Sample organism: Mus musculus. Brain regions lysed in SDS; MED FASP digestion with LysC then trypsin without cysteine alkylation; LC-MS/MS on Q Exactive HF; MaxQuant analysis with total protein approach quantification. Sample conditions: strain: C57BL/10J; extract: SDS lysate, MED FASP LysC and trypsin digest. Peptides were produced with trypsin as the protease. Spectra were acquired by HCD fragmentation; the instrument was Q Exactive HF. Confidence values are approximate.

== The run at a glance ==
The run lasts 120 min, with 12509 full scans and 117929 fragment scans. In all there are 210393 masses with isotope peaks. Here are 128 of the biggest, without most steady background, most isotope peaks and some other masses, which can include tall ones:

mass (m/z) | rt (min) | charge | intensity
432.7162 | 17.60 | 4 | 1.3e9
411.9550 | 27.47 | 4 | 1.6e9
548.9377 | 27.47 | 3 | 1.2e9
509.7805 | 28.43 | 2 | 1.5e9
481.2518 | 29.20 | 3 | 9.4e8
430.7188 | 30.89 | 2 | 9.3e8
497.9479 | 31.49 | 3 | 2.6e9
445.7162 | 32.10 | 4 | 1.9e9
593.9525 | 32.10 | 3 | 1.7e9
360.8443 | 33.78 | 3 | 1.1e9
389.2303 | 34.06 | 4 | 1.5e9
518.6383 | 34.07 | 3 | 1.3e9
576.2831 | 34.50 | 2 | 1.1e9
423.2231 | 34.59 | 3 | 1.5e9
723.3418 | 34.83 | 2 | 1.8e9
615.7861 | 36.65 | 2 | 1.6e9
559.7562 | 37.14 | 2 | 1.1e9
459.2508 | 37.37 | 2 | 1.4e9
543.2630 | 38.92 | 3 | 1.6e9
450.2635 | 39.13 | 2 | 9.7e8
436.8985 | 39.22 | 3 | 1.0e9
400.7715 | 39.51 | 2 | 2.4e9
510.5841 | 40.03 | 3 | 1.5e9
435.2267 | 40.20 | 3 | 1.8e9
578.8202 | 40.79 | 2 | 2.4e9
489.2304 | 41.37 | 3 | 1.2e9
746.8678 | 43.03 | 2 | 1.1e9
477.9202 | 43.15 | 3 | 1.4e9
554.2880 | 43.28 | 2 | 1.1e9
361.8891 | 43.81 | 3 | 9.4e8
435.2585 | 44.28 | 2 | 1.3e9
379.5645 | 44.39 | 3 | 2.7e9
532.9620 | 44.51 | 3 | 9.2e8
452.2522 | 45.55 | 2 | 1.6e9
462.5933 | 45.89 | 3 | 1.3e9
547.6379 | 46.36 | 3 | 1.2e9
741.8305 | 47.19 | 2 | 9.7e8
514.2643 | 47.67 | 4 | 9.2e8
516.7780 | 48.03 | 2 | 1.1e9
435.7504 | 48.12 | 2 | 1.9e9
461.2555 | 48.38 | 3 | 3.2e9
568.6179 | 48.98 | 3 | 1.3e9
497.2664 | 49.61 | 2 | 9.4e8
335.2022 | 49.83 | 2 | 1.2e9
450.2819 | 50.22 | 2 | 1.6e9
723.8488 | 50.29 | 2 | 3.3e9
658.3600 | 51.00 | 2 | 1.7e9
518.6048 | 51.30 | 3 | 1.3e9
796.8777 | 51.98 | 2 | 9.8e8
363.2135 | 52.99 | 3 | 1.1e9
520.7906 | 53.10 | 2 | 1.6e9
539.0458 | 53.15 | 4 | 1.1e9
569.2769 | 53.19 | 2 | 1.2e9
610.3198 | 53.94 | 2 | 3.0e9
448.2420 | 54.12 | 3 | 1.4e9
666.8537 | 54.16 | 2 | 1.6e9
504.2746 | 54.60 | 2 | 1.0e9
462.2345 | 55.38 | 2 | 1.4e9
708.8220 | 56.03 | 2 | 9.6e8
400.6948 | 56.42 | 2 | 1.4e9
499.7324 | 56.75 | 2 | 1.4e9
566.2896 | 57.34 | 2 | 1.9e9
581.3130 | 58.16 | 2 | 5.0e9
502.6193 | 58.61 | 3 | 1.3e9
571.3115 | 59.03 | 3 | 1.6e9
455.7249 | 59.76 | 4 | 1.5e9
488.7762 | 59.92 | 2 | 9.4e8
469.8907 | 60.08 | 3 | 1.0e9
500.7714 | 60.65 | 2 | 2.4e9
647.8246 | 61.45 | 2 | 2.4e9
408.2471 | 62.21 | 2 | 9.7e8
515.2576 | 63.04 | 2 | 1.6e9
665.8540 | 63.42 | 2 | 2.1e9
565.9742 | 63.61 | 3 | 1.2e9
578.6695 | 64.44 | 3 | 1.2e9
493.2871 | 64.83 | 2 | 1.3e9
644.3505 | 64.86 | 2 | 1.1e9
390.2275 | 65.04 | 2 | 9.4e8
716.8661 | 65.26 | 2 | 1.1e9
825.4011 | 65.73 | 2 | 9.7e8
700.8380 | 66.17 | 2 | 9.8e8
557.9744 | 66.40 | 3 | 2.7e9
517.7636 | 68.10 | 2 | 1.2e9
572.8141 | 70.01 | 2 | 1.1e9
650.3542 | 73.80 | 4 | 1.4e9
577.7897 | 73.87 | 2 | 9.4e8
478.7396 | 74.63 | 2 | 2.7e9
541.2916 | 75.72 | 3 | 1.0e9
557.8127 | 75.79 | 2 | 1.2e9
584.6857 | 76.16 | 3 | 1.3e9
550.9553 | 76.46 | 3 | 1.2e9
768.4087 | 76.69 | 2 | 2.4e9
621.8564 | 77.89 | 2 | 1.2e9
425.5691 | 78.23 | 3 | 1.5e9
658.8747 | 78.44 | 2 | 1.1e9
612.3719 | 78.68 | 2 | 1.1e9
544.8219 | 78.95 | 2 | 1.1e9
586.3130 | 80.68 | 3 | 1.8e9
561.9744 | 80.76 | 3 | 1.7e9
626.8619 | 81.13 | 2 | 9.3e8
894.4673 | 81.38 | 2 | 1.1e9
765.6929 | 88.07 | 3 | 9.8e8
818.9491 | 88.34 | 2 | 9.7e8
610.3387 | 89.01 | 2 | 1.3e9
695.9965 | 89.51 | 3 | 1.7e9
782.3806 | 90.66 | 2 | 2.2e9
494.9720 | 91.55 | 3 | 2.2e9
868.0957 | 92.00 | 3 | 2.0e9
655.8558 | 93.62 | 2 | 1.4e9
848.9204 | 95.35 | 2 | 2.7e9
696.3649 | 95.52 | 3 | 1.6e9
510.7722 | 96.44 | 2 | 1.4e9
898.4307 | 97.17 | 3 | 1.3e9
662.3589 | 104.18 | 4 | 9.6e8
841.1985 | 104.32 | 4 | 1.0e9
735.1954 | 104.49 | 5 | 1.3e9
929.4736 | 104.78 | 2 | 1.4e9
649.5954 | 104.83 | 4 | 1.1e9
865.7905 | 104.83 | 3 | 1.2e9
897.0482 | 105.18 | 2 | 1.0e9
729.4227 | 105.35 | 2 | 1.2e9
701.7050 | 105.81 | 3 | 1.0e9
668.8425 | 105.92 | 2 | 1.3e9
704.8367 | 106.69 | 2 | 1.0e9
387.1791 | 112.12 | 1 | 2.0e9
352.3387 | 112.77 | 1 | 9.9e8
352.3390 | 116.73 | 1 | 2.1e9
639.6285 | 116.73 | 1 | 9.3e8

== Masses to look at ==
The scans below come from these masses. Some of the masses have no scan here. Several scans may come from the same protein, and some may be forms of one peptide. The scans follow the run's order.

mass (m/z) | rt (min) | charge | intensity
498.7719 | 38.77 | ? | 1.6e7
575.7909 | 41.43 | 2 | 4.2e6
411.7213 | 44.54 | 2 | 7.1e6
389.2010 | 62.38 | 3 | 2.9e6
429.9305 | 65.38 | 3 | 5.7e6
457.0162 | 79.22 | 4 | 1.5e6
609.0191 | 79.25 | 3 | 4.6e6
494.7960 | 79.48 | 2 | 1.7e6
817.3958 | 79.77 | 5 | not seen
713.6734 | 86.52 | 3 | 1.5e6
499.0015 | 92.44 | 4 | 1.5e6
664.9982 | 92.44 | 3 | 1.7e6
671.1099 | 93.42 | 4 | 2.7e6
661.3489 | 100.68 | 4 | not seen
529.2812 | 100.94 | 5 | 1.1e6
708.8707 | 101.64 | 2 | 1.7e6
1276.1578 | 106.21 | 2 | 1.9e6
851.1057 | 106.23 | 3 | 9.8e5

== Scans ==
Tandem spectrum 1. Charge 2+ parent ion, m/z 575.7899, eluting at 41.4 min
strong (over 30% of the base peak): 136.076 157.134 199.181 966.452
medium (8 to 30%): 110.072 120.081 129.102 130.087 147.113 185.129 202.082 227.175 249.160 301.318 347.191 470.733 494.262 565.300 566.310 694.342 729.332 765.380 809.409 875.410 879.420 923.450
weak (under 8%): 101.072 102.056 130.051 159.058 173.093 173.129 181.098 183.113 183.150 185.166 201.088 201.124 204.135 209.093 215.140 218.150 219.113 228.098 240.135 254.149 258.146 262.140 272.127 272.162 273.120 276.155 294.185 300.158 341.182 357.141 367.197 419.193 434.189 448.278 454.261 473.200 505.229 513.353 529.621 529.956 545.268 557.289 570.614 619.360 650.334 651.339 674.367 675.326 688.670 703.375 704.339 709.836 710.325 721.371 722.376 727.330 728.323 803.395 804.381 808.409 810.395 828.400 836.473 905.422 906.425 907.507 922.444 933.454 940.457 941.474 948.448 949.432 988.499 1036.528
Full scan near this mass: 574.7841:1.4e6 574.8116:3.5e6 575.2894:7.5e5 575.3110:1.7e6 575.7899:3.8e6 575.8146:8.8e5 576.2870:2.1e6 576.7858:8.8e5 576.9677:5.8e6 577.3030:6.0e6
Fragment ions: imm E (102.056), imm F (120.081), y1-H2O (129.102), y1-NH3 (130.087), y1 (147.113), a2 (157.134), int(AE-CO) (173.093), int(IS-CO) (173.129), int(IS-H2O) (183.113), b2 (185.129), int(AE) (201.088), int(IS) (201.124), int(SN) (202.082), int(AF) (219.113), b3-H2O (254.149), y2-H2O (258.146), int(AEA) (272.127), b3 (272.162), int(SNA) (273.120), y2 (276.155), y3 (347.191), int(AEAF) (419.193), y4 (494.262), y5 (565.300), y6 (694.342), y7 (765.380), b8 (804.381), y8 (879.420), y9-H2O (948.448), y9-NH3 (949.432), y9 (966.452)
Leading candidate: AISNAEAFAEK [0.99]

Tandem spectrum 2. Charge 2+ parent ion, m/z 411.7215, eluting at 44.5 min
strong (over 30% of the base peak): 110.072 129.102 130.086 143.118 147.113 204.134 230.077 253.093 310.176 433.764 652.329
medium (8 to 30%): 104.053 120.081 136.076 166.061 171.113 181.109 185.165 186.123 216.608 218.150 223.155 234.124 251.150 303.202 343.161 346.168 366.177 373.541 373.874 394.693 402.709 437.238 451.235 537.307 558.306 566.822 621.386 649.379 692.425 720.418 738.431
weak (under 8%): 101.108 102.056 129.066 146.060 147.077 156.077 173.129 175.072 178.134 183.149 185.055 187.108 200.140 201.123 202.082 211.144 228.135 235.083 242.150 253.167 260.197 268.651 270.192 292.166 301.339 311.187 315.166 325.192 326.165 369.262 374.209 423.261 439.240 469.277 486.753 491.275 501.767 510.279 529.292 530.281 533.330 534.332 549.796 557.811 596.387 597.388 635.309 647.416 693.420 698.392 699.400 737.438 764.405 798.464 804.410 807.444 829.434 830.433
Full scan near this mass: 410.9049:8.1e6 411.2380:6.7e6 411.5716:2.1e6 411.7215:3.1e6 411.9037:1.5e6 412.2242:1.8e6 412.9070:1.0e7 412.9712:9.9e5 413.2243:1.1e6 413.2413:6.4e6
Fragment ions: imm K (101.108), y1-H2O (129.102), y1-NH3 (130.086), imm Y (136.076), a2 (143.118), y1 (147.113), b2 (171.113), y2-H2O (292.166), y2 (310.176), int(LDN) (343.161), y6-H2O(2+) (374.209), y3 (423.261), y4 (537.307), y5-NH3 (635.309), y5 (652.329)
Leading candidate: GLDNLYK [0.75]; alternatively anything else [0.25]

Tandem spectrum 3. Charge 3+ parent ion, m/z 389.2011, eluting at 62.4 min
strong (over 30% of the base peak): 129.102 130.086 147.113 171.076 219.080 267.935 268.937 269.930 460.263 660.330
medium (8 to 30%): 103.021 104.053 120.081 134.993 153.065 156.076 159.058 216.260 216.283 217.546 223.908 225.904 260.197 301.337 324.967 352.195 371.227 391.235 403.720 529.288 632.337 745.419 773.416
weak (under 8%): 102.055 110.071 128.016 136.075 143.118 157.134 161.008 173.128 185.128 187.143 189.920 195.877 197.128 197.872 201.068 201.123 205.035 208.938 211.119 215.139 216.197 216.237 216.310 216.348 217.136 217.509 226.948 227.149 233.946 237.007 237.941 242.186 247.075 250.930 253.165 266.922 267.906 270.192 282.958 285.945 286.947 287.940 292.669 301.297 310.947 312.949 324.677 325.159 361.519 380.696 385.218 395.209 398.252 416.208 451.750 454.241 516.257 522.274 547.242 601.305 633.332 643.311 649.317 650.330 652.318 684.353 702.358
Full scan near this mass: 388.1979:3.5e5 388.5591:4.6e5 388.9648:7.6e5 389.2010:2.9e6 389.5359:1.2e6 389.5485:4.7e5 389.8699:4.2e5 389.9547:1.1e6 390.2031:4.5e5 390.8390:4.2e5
Fragment ions: imm M (104.053), y1-H2O (129.102), y1-NH3 (130.086), y1 (147.113), a2 (219.080), y2-H2O (242.186), b2 (247.075), y2 (260.197), y3 (391.235), y6-NH3(2+) (395.209), int(IRQ) (398.252), y6(2+) (403.720), int(RQM) (416.208), y7-NH3(2+) (451.750), y7(2+) (460.263), b4 (516.257), y4 (522.274), int(MIRQ) (529.288), int(RQMM) (547.242), y5 (650.330)
Leading candidate: DMIRQMMIK [0.99]

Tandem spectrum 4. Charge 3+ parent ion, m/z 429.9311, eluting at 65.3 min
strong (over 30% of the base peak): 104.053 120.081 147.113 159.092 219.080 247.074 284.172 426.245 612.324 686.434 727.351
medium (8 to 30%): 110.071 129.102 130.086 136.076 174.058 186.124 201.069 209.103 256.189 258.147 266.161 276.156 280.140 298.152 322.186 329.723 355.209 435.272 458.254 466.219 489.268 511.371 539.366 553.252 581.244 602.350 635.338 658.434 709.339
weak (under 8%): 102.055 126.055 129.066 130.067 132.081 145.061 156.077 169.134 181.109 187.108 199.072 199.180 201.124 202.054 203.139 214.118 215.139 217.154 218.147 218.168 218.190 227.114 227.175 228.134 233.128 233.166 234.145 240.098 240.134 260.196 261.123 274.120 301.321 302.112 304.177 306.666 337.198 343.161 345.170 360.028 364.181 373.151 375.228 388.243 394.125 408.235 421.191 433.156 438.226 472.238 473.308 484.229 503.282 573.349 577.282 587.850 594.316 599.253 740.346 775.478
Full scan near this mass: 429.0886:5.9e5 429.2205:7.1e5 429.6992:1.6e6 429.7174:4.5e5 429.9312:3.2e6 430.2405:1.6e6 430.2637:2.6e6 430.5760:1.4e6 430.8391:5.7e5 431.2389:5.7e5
Fragment ions: imm E (102.055), imm F (120.081), y1-H2O (129.102), y2-NH3(2+) (130.067), y1-NH3 (130.086), y1 (147.113), a2 (199.180), b2 (227.175), y2-H2O (258.147), y2 (276.156), y4-NH3 (472.238), y4 (489.268), a5 (511.371), b5 (539.366), y10(2+) (587.850), y5 (602.350), b6 (686.434)
Leading candidate: LIRGVFINVEK [0.99]
Probable second peptide in the scan: HALIIYDDLSK [z=3] - b2 (209.103), y2 (234.145), b3 (322.186), b4 (435.272), y5 (577.282), y6 (740.346)

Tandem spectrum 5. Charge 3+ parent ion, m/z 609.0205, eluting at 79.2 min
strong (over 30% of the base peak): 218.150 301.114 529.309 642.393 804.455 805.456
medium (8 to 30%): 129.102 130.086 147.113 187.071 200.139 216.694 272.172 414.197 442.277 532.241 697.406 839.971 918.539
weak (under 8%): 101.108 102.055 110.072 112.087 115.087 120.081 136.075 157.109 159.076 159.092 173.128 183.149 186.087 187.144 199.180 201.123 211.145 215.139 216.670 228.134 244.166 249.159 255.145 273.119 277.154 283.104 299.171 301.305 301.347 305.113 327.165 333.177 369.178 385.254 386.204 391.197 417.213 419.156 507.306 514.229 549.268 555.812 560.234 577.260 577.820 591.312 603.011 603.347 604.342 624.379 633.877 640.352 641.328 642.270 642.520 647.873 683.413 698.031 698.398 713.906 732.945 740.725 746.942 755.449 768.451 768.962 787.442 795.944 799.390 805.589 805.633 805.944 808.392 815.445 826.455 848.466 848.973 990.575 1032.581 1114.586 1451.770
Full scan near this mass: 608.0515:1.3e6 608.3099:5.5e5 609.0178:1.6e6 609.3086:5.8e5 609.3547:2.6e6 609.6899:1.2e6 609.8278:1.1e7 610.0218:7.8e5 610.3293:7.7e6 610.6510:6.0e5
Fragment ions: imm K (101.108), imm R-NH3 (112.087), y1-H2O (129.102), y1-NH3 (130.086), y1 (147.113), imm W (159.092), y2-H2O (200.139), y2-NH3 (201.123), y2 (218.150), y3 (333.177), b9(2+) (555.812), precursor-H2O(3+) (603.011), precursor-NH3(3+) (603.347), b11(2+) (647.873), b12(2+) (697.406), b13(2+) (746.942), b14-NH3(2+) (795.944), b14(2+) (804.455), y15-NH3(2+) (826.455), b15(2+) (839.971)
Leading candidate: RQIAWALRDLAVVDAK [0.90]
Probable second peptide in the scan: DANLYISGLPR [z=2] - b2 (187.071), y2 (272.172), b3 (301.114), y3 (385.254), b4 (414.197), y4 (442.277), y5 (529.309), b5 (577.260), y6 (642.393), y7 (805.456), y8 (918.539), y9 (1032.581)

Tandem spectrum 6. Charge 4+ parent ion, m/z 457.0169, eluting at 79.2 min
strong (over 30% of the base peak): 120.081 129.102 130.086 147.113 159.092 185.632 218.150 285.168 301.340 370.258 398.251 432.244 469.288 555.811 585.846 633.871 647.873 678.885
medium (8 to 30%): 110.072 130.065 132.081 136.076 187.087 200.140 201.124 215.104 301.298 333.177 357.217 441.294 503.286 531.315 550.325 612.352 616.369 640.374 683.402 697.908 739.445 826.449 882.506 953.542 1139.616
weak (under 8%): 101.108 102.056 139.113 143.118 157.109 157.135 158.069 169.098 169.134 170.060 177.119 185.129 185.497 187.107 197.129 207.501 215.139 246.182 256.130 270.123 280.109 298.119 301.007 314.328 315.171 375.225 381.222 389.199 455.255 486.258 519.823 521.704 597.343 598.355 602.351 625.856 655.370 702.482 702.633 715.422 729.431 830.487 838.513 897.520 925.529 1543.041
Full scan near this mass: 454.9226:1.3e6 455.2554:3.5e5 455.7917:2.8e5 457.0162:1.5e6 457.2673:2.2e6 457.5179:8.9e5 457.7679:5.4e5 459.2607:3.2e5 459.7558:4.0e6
The same neutral mass as scan 5, at another charge and at about the same time. Shared peaks include scan 5's b9(2+), b11(2+), y1, y2 and y3.
Fragment ions: imm K (101.108), y1-H2O (129.102), y1-NH3 (130.086), y1 (147.113), int(IA-CO) (157.135), imm W (159.092), int(IA) (185.129), int(VD-CO) (187.107), y2-H2O (200.140), y2-NH3 (201.124), int(VD) (215.104), y2 (218.150), b2 (285.168), y3 (333.177), a3 (370.258), b3-NH3 (381.222), b3 (398.251), y4 (432.244), a4 (441.294), b4 (469.288), y5 (531.315), y10(2+) (550.325), b9(2+) (555.811), y11(2+) (585.846), y6 (602.351), b10(2+) (612.352), b11(2+) (647.873), b5 (655.370), y12(2+) (678.885)
Leading candidate: RQIAWALRDLAVVDAK [0.99]

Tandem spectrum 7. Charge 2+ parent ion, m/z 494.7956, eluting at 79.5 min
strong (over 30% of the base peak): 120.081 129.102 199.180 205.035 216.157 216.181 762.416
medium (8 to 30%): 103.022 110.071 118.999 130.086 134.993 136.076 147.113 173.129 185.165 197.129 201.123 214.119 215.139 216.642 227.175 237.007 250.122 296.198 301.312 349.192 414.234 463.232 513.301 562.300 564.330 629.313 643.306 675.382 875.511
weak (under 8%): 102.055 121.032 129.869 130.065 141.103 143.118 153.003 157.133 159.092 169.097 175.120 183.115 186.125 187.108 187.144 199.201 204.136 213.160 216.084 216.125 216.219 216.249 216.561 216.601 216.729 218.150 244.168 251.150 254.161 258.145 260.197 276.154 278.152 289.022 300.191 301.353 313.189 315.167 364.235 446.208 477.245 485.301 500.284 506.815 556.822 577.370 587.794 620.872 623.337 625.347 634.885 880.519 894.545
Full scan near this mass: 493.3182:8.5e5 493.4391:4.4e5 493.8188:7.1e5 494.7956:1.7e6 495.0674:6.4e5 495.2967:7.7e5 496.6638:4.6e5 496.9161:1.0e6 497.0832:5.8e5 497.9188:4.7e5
Fragment ions: y1-H2O (129.102), y1-NH3 (130.086), y1 (147.113), a2 (199.180), b2 (227.175), y2 (250.122), b3-H2O (296.198), int(SIV) (300.191), int(VNV) (313.189), y3 (349.192), int(SIVN) (414.234), y4-NH3 (446.208), y4 (463.232), y5 (562.300), y6 (675.382), y7 (762.416), y8 (875.511)
Leading candidate: LLSIVNVCK [0.99]

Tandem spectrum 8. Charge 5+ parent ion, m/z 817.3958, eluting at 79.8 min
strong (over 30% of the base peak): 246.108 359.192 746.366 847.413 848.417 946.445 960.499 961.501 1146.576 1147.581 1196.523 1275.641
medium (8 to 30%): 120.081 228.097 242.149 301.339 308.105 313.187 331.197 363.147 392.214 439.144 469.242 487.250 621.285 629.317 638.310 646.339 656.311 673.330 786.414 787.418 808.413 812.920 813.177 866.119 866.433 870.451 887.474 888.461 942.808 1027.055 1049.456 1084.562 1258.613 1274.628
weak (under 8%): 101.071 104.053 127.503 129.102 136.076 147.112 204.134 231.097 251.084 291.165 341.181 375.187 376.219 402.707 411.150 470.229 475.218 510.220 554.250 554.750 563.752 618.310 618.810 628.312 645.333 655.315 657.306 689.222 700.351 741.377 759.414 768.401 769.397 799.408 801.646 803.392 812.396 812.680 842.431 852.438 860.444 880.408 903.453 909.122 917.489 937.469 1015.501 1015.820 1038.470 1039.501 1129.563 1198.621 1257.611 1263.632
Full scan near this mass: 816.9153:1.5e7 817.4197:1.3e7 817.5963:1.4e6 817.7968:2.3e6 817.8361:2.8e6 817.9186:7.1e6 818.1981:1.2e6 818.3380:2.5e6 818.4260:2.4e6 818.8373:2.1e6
Fragment ions: imm Q (101.071), imm M (104.053), y1-H2O (129.102), y1 (147.112), b2 (242.149), b6(2+) (375.187), b8-H2O(2+) (475.218), b10-H2O(2+) (554.250), b10-NH3(2+) (554.750), y6-NH3 (629.317), y6 (646.339), y7 (759.414), y23(3+) (799.408), y24(3+) (842.431), y25(3+) (866.119), b7 (880.408), y26(3+) (909.122), y27(3+) (942.808), y29(3+) (1015.501), y20(2+) (1027.055), b9 (1038.470), y21(2+) (1084.562), y23(2+) (1198.621)
Leading candidate: LQQHQNMSASMTEAEDLDGGSLLRQHSSGTLLPVSSEK selected as M+1 [0.80]; alternatively anything else [0.20]

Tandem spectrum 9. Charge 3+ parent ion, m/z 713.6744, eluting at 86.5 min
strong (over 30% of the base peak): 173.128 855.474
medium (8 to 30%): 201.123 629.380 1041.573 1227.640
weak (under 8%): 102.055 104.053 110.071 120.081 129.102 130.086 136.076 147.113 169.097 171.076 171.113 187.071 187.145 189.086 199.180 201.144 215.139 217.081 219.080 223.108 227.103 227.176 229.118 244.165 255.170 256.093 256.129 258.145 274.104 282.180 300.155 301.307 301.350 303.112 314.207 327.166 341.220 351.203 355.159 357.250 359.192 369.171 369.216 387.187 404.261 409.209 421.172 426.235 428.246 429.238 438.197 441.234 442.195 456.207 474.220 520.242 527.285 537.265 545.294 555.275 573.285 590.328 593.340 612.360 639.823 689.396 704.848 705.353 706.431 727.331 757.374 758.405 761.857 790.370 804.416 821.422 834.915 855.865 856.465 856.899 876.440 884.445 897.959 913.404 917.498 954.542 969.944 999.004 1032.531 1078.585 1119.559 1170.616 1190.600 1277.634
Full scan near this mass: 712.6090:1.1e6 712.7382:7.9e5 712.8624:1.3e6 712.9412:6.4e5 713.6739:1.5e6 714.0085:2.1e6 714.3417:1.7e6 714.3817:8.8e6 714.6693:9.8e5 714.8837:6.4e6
Fragment ions: imm M (104.053), y1-H2O (129.102), y1-NH3 (130.086), y1 (147.113), a2 (173.128), b2 (201.123), int(ASD-H2O) (256.093), int(ASD) (274.104), int(MGN) (303.112), b3 (314.207), int(ASDL) (387.187), y3 (404.261), b4 (429.238), y5 (590.328), y6 (689.396), y13(2+) (704.848), y13(2+) isotope (705.353), y14(2+) (761.857), y15(2+) (790.370), y7 (804.416), y17(2+) (913.404), y8 (917.498), y18(2+) (969.944), y9 (1032.531), y10 (1119.559), y11 (1190.600), y12 (1277.634)
Leading candidate: SLLDMGNMSASDLDVADRTK [0.99]

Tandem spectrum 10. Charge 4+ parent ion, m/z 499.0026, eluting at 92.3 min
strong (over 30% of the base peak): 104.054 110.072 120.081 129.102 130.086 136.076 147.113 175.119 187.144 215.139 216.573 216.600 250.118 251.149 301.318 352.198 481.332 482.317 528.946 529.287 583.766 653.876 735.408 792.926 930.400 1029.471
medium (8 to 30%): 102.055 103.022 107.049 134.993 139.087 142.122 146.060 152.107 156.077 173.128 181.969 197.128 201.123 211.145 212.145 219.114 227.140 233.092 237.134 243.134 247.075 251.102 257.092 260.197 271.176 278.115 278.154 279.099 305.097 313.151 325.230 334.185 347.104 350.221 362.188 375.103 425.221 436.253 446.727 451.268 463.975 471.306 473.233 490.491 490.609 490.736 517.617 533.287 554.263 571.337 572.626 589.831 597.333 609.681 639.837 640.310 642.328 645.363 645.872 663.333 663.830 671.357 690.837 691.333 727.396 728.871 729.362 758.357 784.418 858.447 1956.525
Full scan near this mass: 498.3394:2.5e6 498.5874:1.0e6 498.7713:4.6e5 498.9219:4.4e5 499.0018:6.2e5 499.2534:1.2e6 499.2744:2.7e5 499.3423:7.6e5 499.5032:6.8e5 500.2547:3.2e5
Fragment ions: imm E (102.055), imm M (104.054), y1-H2O (129.102), y1-NH3 (130.086), imm Y (136.076), y1 (147.113), a2 (250.118), y2 (260.197), b2 (278.115), y10(3+) (436.253), y11(3+) (490.609), y12(3+) (528.946), y13(3+) (572.626), y9(2+) (597.333), y10-NH3(2+) (645.363), y10(2+) (653.876), y11(2+) (735.408), y12-NH3(2+) (784.418), y12(2+) (792.926), y13(2+) (858.447)
Leading candidate: NYMDYLSRLYEREIK [0.99]

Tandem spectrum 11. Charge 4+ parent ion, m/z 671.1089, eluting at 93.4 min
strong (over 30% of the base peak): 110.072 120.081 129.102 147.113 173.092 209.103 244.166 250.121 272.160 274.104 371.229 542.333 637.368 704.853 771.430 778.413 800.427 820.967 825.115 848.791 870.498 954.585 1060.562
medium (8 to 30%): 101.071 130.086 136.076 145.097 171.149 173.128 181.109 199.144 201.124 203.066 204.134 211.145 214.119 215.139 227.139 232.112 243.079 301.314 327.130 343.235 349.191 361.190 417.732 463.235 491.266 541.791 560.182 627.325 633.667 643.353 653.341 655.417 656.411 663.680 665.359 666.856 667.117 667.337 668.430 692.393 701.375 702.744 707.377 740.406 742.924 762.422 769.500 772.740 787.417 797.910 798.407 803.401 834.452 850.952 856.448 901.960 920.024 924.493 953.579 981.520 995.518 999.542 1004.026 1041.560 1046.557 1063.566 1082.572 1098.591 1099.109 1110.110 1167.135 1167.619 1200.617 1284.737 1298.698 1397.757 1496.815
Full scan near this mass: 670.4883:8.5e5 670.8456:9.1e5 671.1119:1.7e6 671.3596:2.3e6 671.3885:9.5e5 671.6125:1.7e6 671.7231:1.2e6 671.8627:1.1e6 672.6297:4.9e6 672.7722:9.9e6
Against scan 7, this peptide measures about 1692.83 Da heavier. Shared peaks include scan 7's y1, y2, y3, y4 and y7.
Fragment ions: imm Q (101.071), imm H (110.072), imm F (120.081), y1-H2O (129.102), y1-NH3 (130.086), y1 (147.113), int(LS-CO) (173.128), a2 (181.109), int(LS) (201.124), b2 (209.103), int(VN) (214.119), y2-H2O (232.112), y2 (250.121), int(PND) (327.130), y3 (349.191), b6(2+) (361.190), b7(2+) (417.732), y4 (463.235), b8(2+) (491.266), b9(2+) (541.791), y11(2+) (637.368), precursor-NH3(4+) (666.856), b12(2+) (704.853), b18(3+) (707.377), b19(3+) (740.406), y7 (762.422), b20(3+) (778.413), y20(3+) (787.417), y14(2+) (800.427), y21(3+) (825.115), b7 (834.452), y22(3+) (848.791), y15(2+) (850.952), y16(2+) (924.493), b8 (981.520), b17-NH3(2+) (995.518), b17(2+) (1004.026), b18(2+) (1060.562), b9 (1082.572), b19(2+) (1110.110), b20(2+) (1167.135)
Leading candidate: HALQRDIFTPNDERLLSIVNVCK [0.99]

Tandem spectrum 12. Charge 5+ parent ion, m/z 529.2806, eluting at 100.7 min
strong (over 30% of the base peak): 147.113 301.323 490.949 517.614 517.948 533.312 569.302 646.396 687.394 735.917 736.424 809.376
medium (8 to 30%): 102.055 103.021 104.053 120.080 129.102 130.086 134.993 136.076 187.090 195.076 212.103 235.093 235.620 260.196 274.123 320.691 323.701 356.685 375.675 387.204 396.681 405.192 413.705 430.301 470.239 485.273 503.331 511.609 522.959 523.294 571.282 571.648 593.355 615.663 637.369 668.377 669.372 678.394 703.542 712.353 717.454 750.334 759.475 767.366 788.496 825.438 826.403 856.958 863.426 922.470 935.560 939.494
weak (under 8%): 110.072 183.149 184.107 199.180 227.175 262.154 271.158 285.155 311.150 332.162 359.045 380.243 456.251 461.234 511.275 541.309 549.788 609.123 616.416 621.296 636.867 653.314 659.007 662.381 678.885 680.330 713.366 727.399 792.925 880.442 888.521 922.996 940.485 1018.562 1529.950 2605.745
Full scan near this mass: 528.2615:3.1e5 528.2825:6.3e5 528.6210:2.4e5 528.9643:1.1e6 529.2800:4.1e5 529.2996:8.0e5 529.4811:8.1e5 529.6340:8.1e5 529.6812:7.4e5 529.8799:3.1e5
Fragment ions: imm E (102.055), imm M (104.053), imm H (110.072), imm F (120.080), y1-H2O (129.102), y1-NH3 (130.086), y1 (147.113), b4(2+) (235.620), y2 (260.196), b5(2+) (285.155), b4 (470.239), y4 (503.331), a5 (541.309), b5 (569.302), y14(3+) (571.648), y10(2+) (593.355), y5 (616.416), y16(3+) (659.007), b6 (668.377), y6 (717.454), y7 (788.496), y14(2+) (856.958), y15(2+) (922.470), y8 (935.560)
Leading candidate: TPRDVVMMENFHHIFATLSRLK [0.99]
Probable second peptide in the scan: NPTRVEEIICGLIK [z=3] - b2 (212.103), y4 (430.301), y5 (533.312), y6 (646.396), y7 (759.475), b7 (826.403), y8 (888.521)

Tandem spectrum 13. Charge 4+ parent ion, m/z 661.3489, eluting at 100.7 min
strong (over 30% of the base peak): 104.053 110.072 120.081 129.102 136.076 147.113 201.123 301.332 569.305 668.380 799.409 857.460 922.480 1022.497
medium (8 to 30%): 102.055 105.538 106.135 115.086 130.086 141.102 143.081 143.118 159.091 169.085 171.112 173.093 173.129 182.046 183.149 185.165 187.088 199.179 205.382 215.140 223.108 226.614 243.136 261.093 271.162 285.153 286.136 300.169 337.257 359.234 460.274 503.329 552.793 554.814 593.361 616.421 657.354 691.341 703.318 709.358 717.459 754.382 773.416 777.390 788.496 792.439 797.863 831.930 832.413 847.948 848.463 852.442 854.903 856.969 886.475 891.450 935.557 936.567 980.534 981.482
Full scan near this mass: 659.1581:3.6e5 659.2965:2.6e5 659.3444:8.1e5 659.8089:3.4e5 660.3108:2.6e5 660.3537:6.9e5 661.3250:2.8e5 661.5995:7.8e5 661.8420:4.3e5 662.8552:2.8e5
Same neutral mass as scan 12, in a different charge state and at about the same time. Shared peaks include that scan's y4, y5, y6, y7, y8, y10(2+), y14(2+) and y15(2+).
Fragment ions: imm E (102.055), imm M (104.053), imm H (110.072), imm F (120.081), y1-H2O (129.102), y1-NH3 (130.086), y1 (147.113), a2 (171.112), int(AT) (173.093), int(LS-CO) (173.129), int(LS) (201.123), int(TL) (215.140), b4-H2O(2+) (226.614), b5(2+) (285.153), y6(2+) (359.234), y4 (503.329), b5 (569.305), y10(2+) (593.361), y5 (616.421), b6 (668.380), y6 (717.459), y7 (788.496), y13(2+) (792.439), b13(2+) (797.863), b7 (799.409), y14-H2O(2+) (847.948), y14-NH3(2+) (848.463), y14(2+) (856.969), y15(2+) (922.480), y8 (935.557), y8 isotope (936.567)
Leading candidate: TPRDVVMMENFHHIFATLSRLK [0.99]

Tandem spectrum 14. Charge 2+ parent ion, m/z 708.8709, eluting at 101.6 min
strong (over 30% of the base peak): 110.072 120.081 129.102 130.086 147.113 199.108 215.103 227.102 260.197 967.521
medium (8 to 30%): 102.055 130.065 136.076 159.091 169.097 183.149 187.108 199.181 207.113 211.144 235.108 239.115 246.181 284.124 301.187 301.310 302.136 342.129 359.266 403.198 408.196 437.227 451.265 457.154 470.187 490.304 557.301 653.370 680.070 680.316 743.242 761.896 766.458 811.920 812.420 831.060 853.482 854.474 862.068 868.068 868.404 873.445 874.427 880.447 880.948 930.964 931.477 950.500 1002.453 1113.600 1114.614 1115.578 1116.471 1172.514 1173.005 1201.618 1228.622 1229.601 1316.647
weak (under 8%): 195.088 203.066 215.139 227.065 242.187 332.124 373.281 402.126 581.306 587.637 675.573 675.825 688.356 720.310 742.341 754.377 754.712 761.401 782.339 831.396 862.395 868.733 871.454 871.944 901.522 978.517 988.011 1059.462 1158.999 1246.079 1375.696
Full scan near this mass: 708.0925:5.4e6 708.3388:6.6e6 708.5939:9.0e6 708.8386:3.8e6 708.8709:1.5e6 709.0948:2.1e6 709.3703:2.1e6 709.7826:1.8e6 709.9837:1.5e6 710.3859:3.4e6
Fragment ions: imm F (120.081), y1-H2O (129.102), y1-NH3 (130.086), imm Y (136.076), y1 (147.113), a2 (187.108), b2 (215.103), y2 (246.181), b3-H2O (284.124), b3 (302.136), y3 (359.266), int(LYM) (408.196), y4 (490.304), y5 (653.370), y6 (766.458), y7 (853.482), y8-NH3 (950.500), y8 (967.521), y9 (1114.614), y10 (1201.618), y11 (1316.647)
Leading candidate: VDSFNSLYMLVK selected as M+1 [0.90]

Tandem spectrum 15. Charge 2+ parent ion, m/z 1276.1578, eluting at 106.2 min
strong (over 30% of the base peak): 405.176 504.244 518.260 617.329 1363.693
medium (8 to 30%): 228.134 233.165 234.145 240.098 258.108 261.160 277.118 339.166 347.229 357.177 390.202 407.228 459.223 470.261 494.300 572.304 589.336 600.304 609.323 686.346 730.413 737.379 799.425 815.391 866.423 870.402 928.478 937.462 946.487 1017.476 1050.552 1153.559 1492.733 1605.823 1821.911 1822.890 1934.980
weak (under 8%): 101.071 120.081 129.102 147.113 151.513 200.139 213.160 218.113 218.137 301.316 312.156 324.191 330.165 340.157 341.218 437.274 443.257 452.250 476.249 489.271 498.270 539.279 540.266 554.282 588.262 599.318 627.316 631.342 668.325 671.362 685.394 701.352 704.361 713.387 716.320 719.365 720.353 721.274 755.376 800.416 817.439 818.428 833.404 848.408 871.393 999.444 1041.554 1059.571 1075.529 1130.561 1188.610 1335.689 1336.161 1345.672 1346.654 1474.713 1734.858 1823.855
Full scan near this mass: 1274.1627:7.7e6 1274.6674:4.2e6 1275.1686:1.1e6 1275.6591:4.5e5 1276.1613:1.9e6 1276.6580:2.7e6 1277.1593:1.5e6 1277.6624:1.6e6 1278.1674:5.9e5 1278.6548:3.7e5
Fragment ions: imm Q (101.071), imm F (120.081), y1-H2O (129.102), y1 (147.113), int(QV-CO) (200.139), int(VL) (213.160), int(QV) (228.134), a2 (233.165), y2 (234.145), int(EQ-H2O) (240.098), int(EQ) (258.108), b2 (261.160), int(FE) (277.118), int(LSE-H2O) (312.156), int(LSE) (330.165), int(EQV-H2O) (339.166), int(QVL) (341.218), y3 (347.229), int(EQV) (357.177), b3 (390.202), int(FEQ) (405.176), int(EQVL) (470.261), y4 (494.300), int(FEQV) (504.244), b4 (518.260), a5 (589.336), b5-H2O (599.318), b5-NH3 (600.304), y5 (609.323), b5 (617.329), int(PLCLAE) (627.316), b6-NH3 (713.387), y6-H2O (719.365), y6-NH3 (720.353), b6 (730.413), y6 (737.379), b7-NH3 (800.416), b7 (817.439), y7-H2O (848.408), y7 (866.423), b8-H2O (928.478), y8 (937.462), b8 (946.487), b9-H2O (1041.554), y9 (1050.552), b9 (1059.571), y10 (1153.559), b10 (1188.610), y12-H2O (1345.672), y12-NH3 (1346.654), y12 (1363.693), y13-H2O (1474.713), y13 (1492.733), y14 (1605.823), y15 (1734.858), y17 (1934.980)
Leading candidate: IFEQVLSELEPLCLAEQDFISK [0.99]

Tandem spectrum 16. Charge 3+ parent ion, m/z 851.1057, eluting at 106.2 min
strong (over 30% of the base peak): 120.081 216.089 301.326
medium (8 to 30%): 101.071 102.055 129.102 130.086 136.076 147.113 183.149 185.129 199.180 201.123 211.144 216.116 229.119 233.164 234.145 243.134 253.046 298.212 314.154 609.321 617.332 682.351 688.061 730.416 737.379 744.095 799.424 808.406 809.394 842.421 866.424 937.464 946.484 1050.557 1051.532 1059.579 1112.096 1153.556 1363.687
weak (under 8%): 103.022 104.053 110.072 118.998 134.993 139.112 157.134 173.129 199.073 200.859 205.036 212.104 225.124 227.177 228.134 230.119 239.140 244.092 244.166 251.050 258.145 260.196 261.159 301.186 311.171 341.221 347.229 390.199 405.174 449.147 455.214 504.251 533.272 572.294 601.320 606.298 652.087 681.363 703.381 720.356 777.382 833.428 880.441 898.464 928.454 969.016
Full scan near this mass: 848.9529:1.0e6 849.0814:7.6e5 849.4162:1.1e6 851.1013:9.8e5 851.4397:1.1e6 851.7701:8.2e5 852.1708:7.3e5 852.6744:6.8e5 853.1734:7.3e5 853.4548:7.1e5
Same neutral mass as scan 15, in a different charge state and at about the same time. The peaks in common include that scan's y3, y5, y6, y7, y8, y9, y10 and y12.
Fragment ions: imm Q (101.071), imm E (102.055), imm F (120.081), y1-H2O (129.102), y1-NH3 (130.086), y1 (147.113), a2 (233.164), y2 (234.145), y4-NH3(2+) (239.140), b2 (261.159), int(PLC) (314.154), int(QVL) (341.221), y3 (347.229), b3 (390.199), int(FEQ) (405.174), y5 (609.321), b5 (617.332), y12(2+) (682.351), y6-NH3 (720.356), b6 (730.416), y6 (737.379), b7-H2O (799.424), y7 (866.424), y8 (937.464), b8 (946.484), y9 (1050.557), b9 (1059.579), y10 (1153.556), y12 (1363.687)
Leading candidate: IFEQVLSELEPLCLAEQDFISK [0.99]

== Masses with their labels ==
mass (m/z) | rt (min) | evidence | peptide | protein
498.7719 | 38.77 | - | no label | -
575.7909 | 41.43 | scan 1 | AISNAEAFAEK | Exoc1
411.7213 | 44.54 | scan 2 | GLDNLYK (uncertain) | Exoc1 (or a close relative), if the peptide is right
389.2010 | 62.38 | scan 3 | DMIRQMMIK | Exoc1
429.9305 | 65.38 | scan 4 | LIRGVFINVEK | Exoc1
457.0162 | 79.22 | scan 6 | RQIAWALRDLAVVDAK | Exoc1
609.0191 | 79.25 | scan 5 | RQIAWALRDLAVVDAK | Exoc1
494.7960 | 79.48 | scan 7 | LLSIVNVCK | Exoc1
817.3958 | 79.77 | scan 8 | LQQHQNMSASMTEAEDLDGGSLLRQHSSGTLLPVSSEK selected as M+1 (uncertain) | Exoc1, if the peptide is right
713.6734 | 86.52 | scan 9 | SLLDMGNMSASDLDVADRTK | Exoc1
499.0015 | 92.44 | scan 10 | NYMDYLSRLYEREIK | Exoc1
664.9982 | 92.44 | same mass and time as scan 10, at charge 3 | NYMDYLSRLYEREIK | Exoc1
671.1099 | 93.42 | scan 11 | HALQRDIFTPNDERLLSIVNVCK | Exoc1
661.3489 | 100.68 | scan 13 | TPRDVVMMENFHHIFATLSRLK | Exoc1
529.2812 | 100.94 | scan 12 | TPRDVVMMENFHHIFATLSRLK | Exoc1
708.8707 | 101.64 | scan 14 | VDSFNSLYMLVK selected as M+1 | Exoc1
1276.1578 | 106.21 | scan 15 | IFEQVLSELEPLCLAEQDFISK | Exoc1
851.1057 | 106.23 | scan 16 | IFEQVLSELEPLCLAEQDFISK | Exoc1

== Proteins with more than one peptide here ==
- Scans 1, 3, 4, 5, 6, 7, 9, 10, 11, 12, 13, 14, 15 and 16: 11 peptides of Exocyst complex component 1 (Exoc1, Q8R3S6). These scans cover residues 6-28, 66-81, 181-191, 409-423, 491-510, 514-535, 577-585, 604-615, 705-715 and 723-744 of its 894 residues. Scans 2 and 8 may belong here too.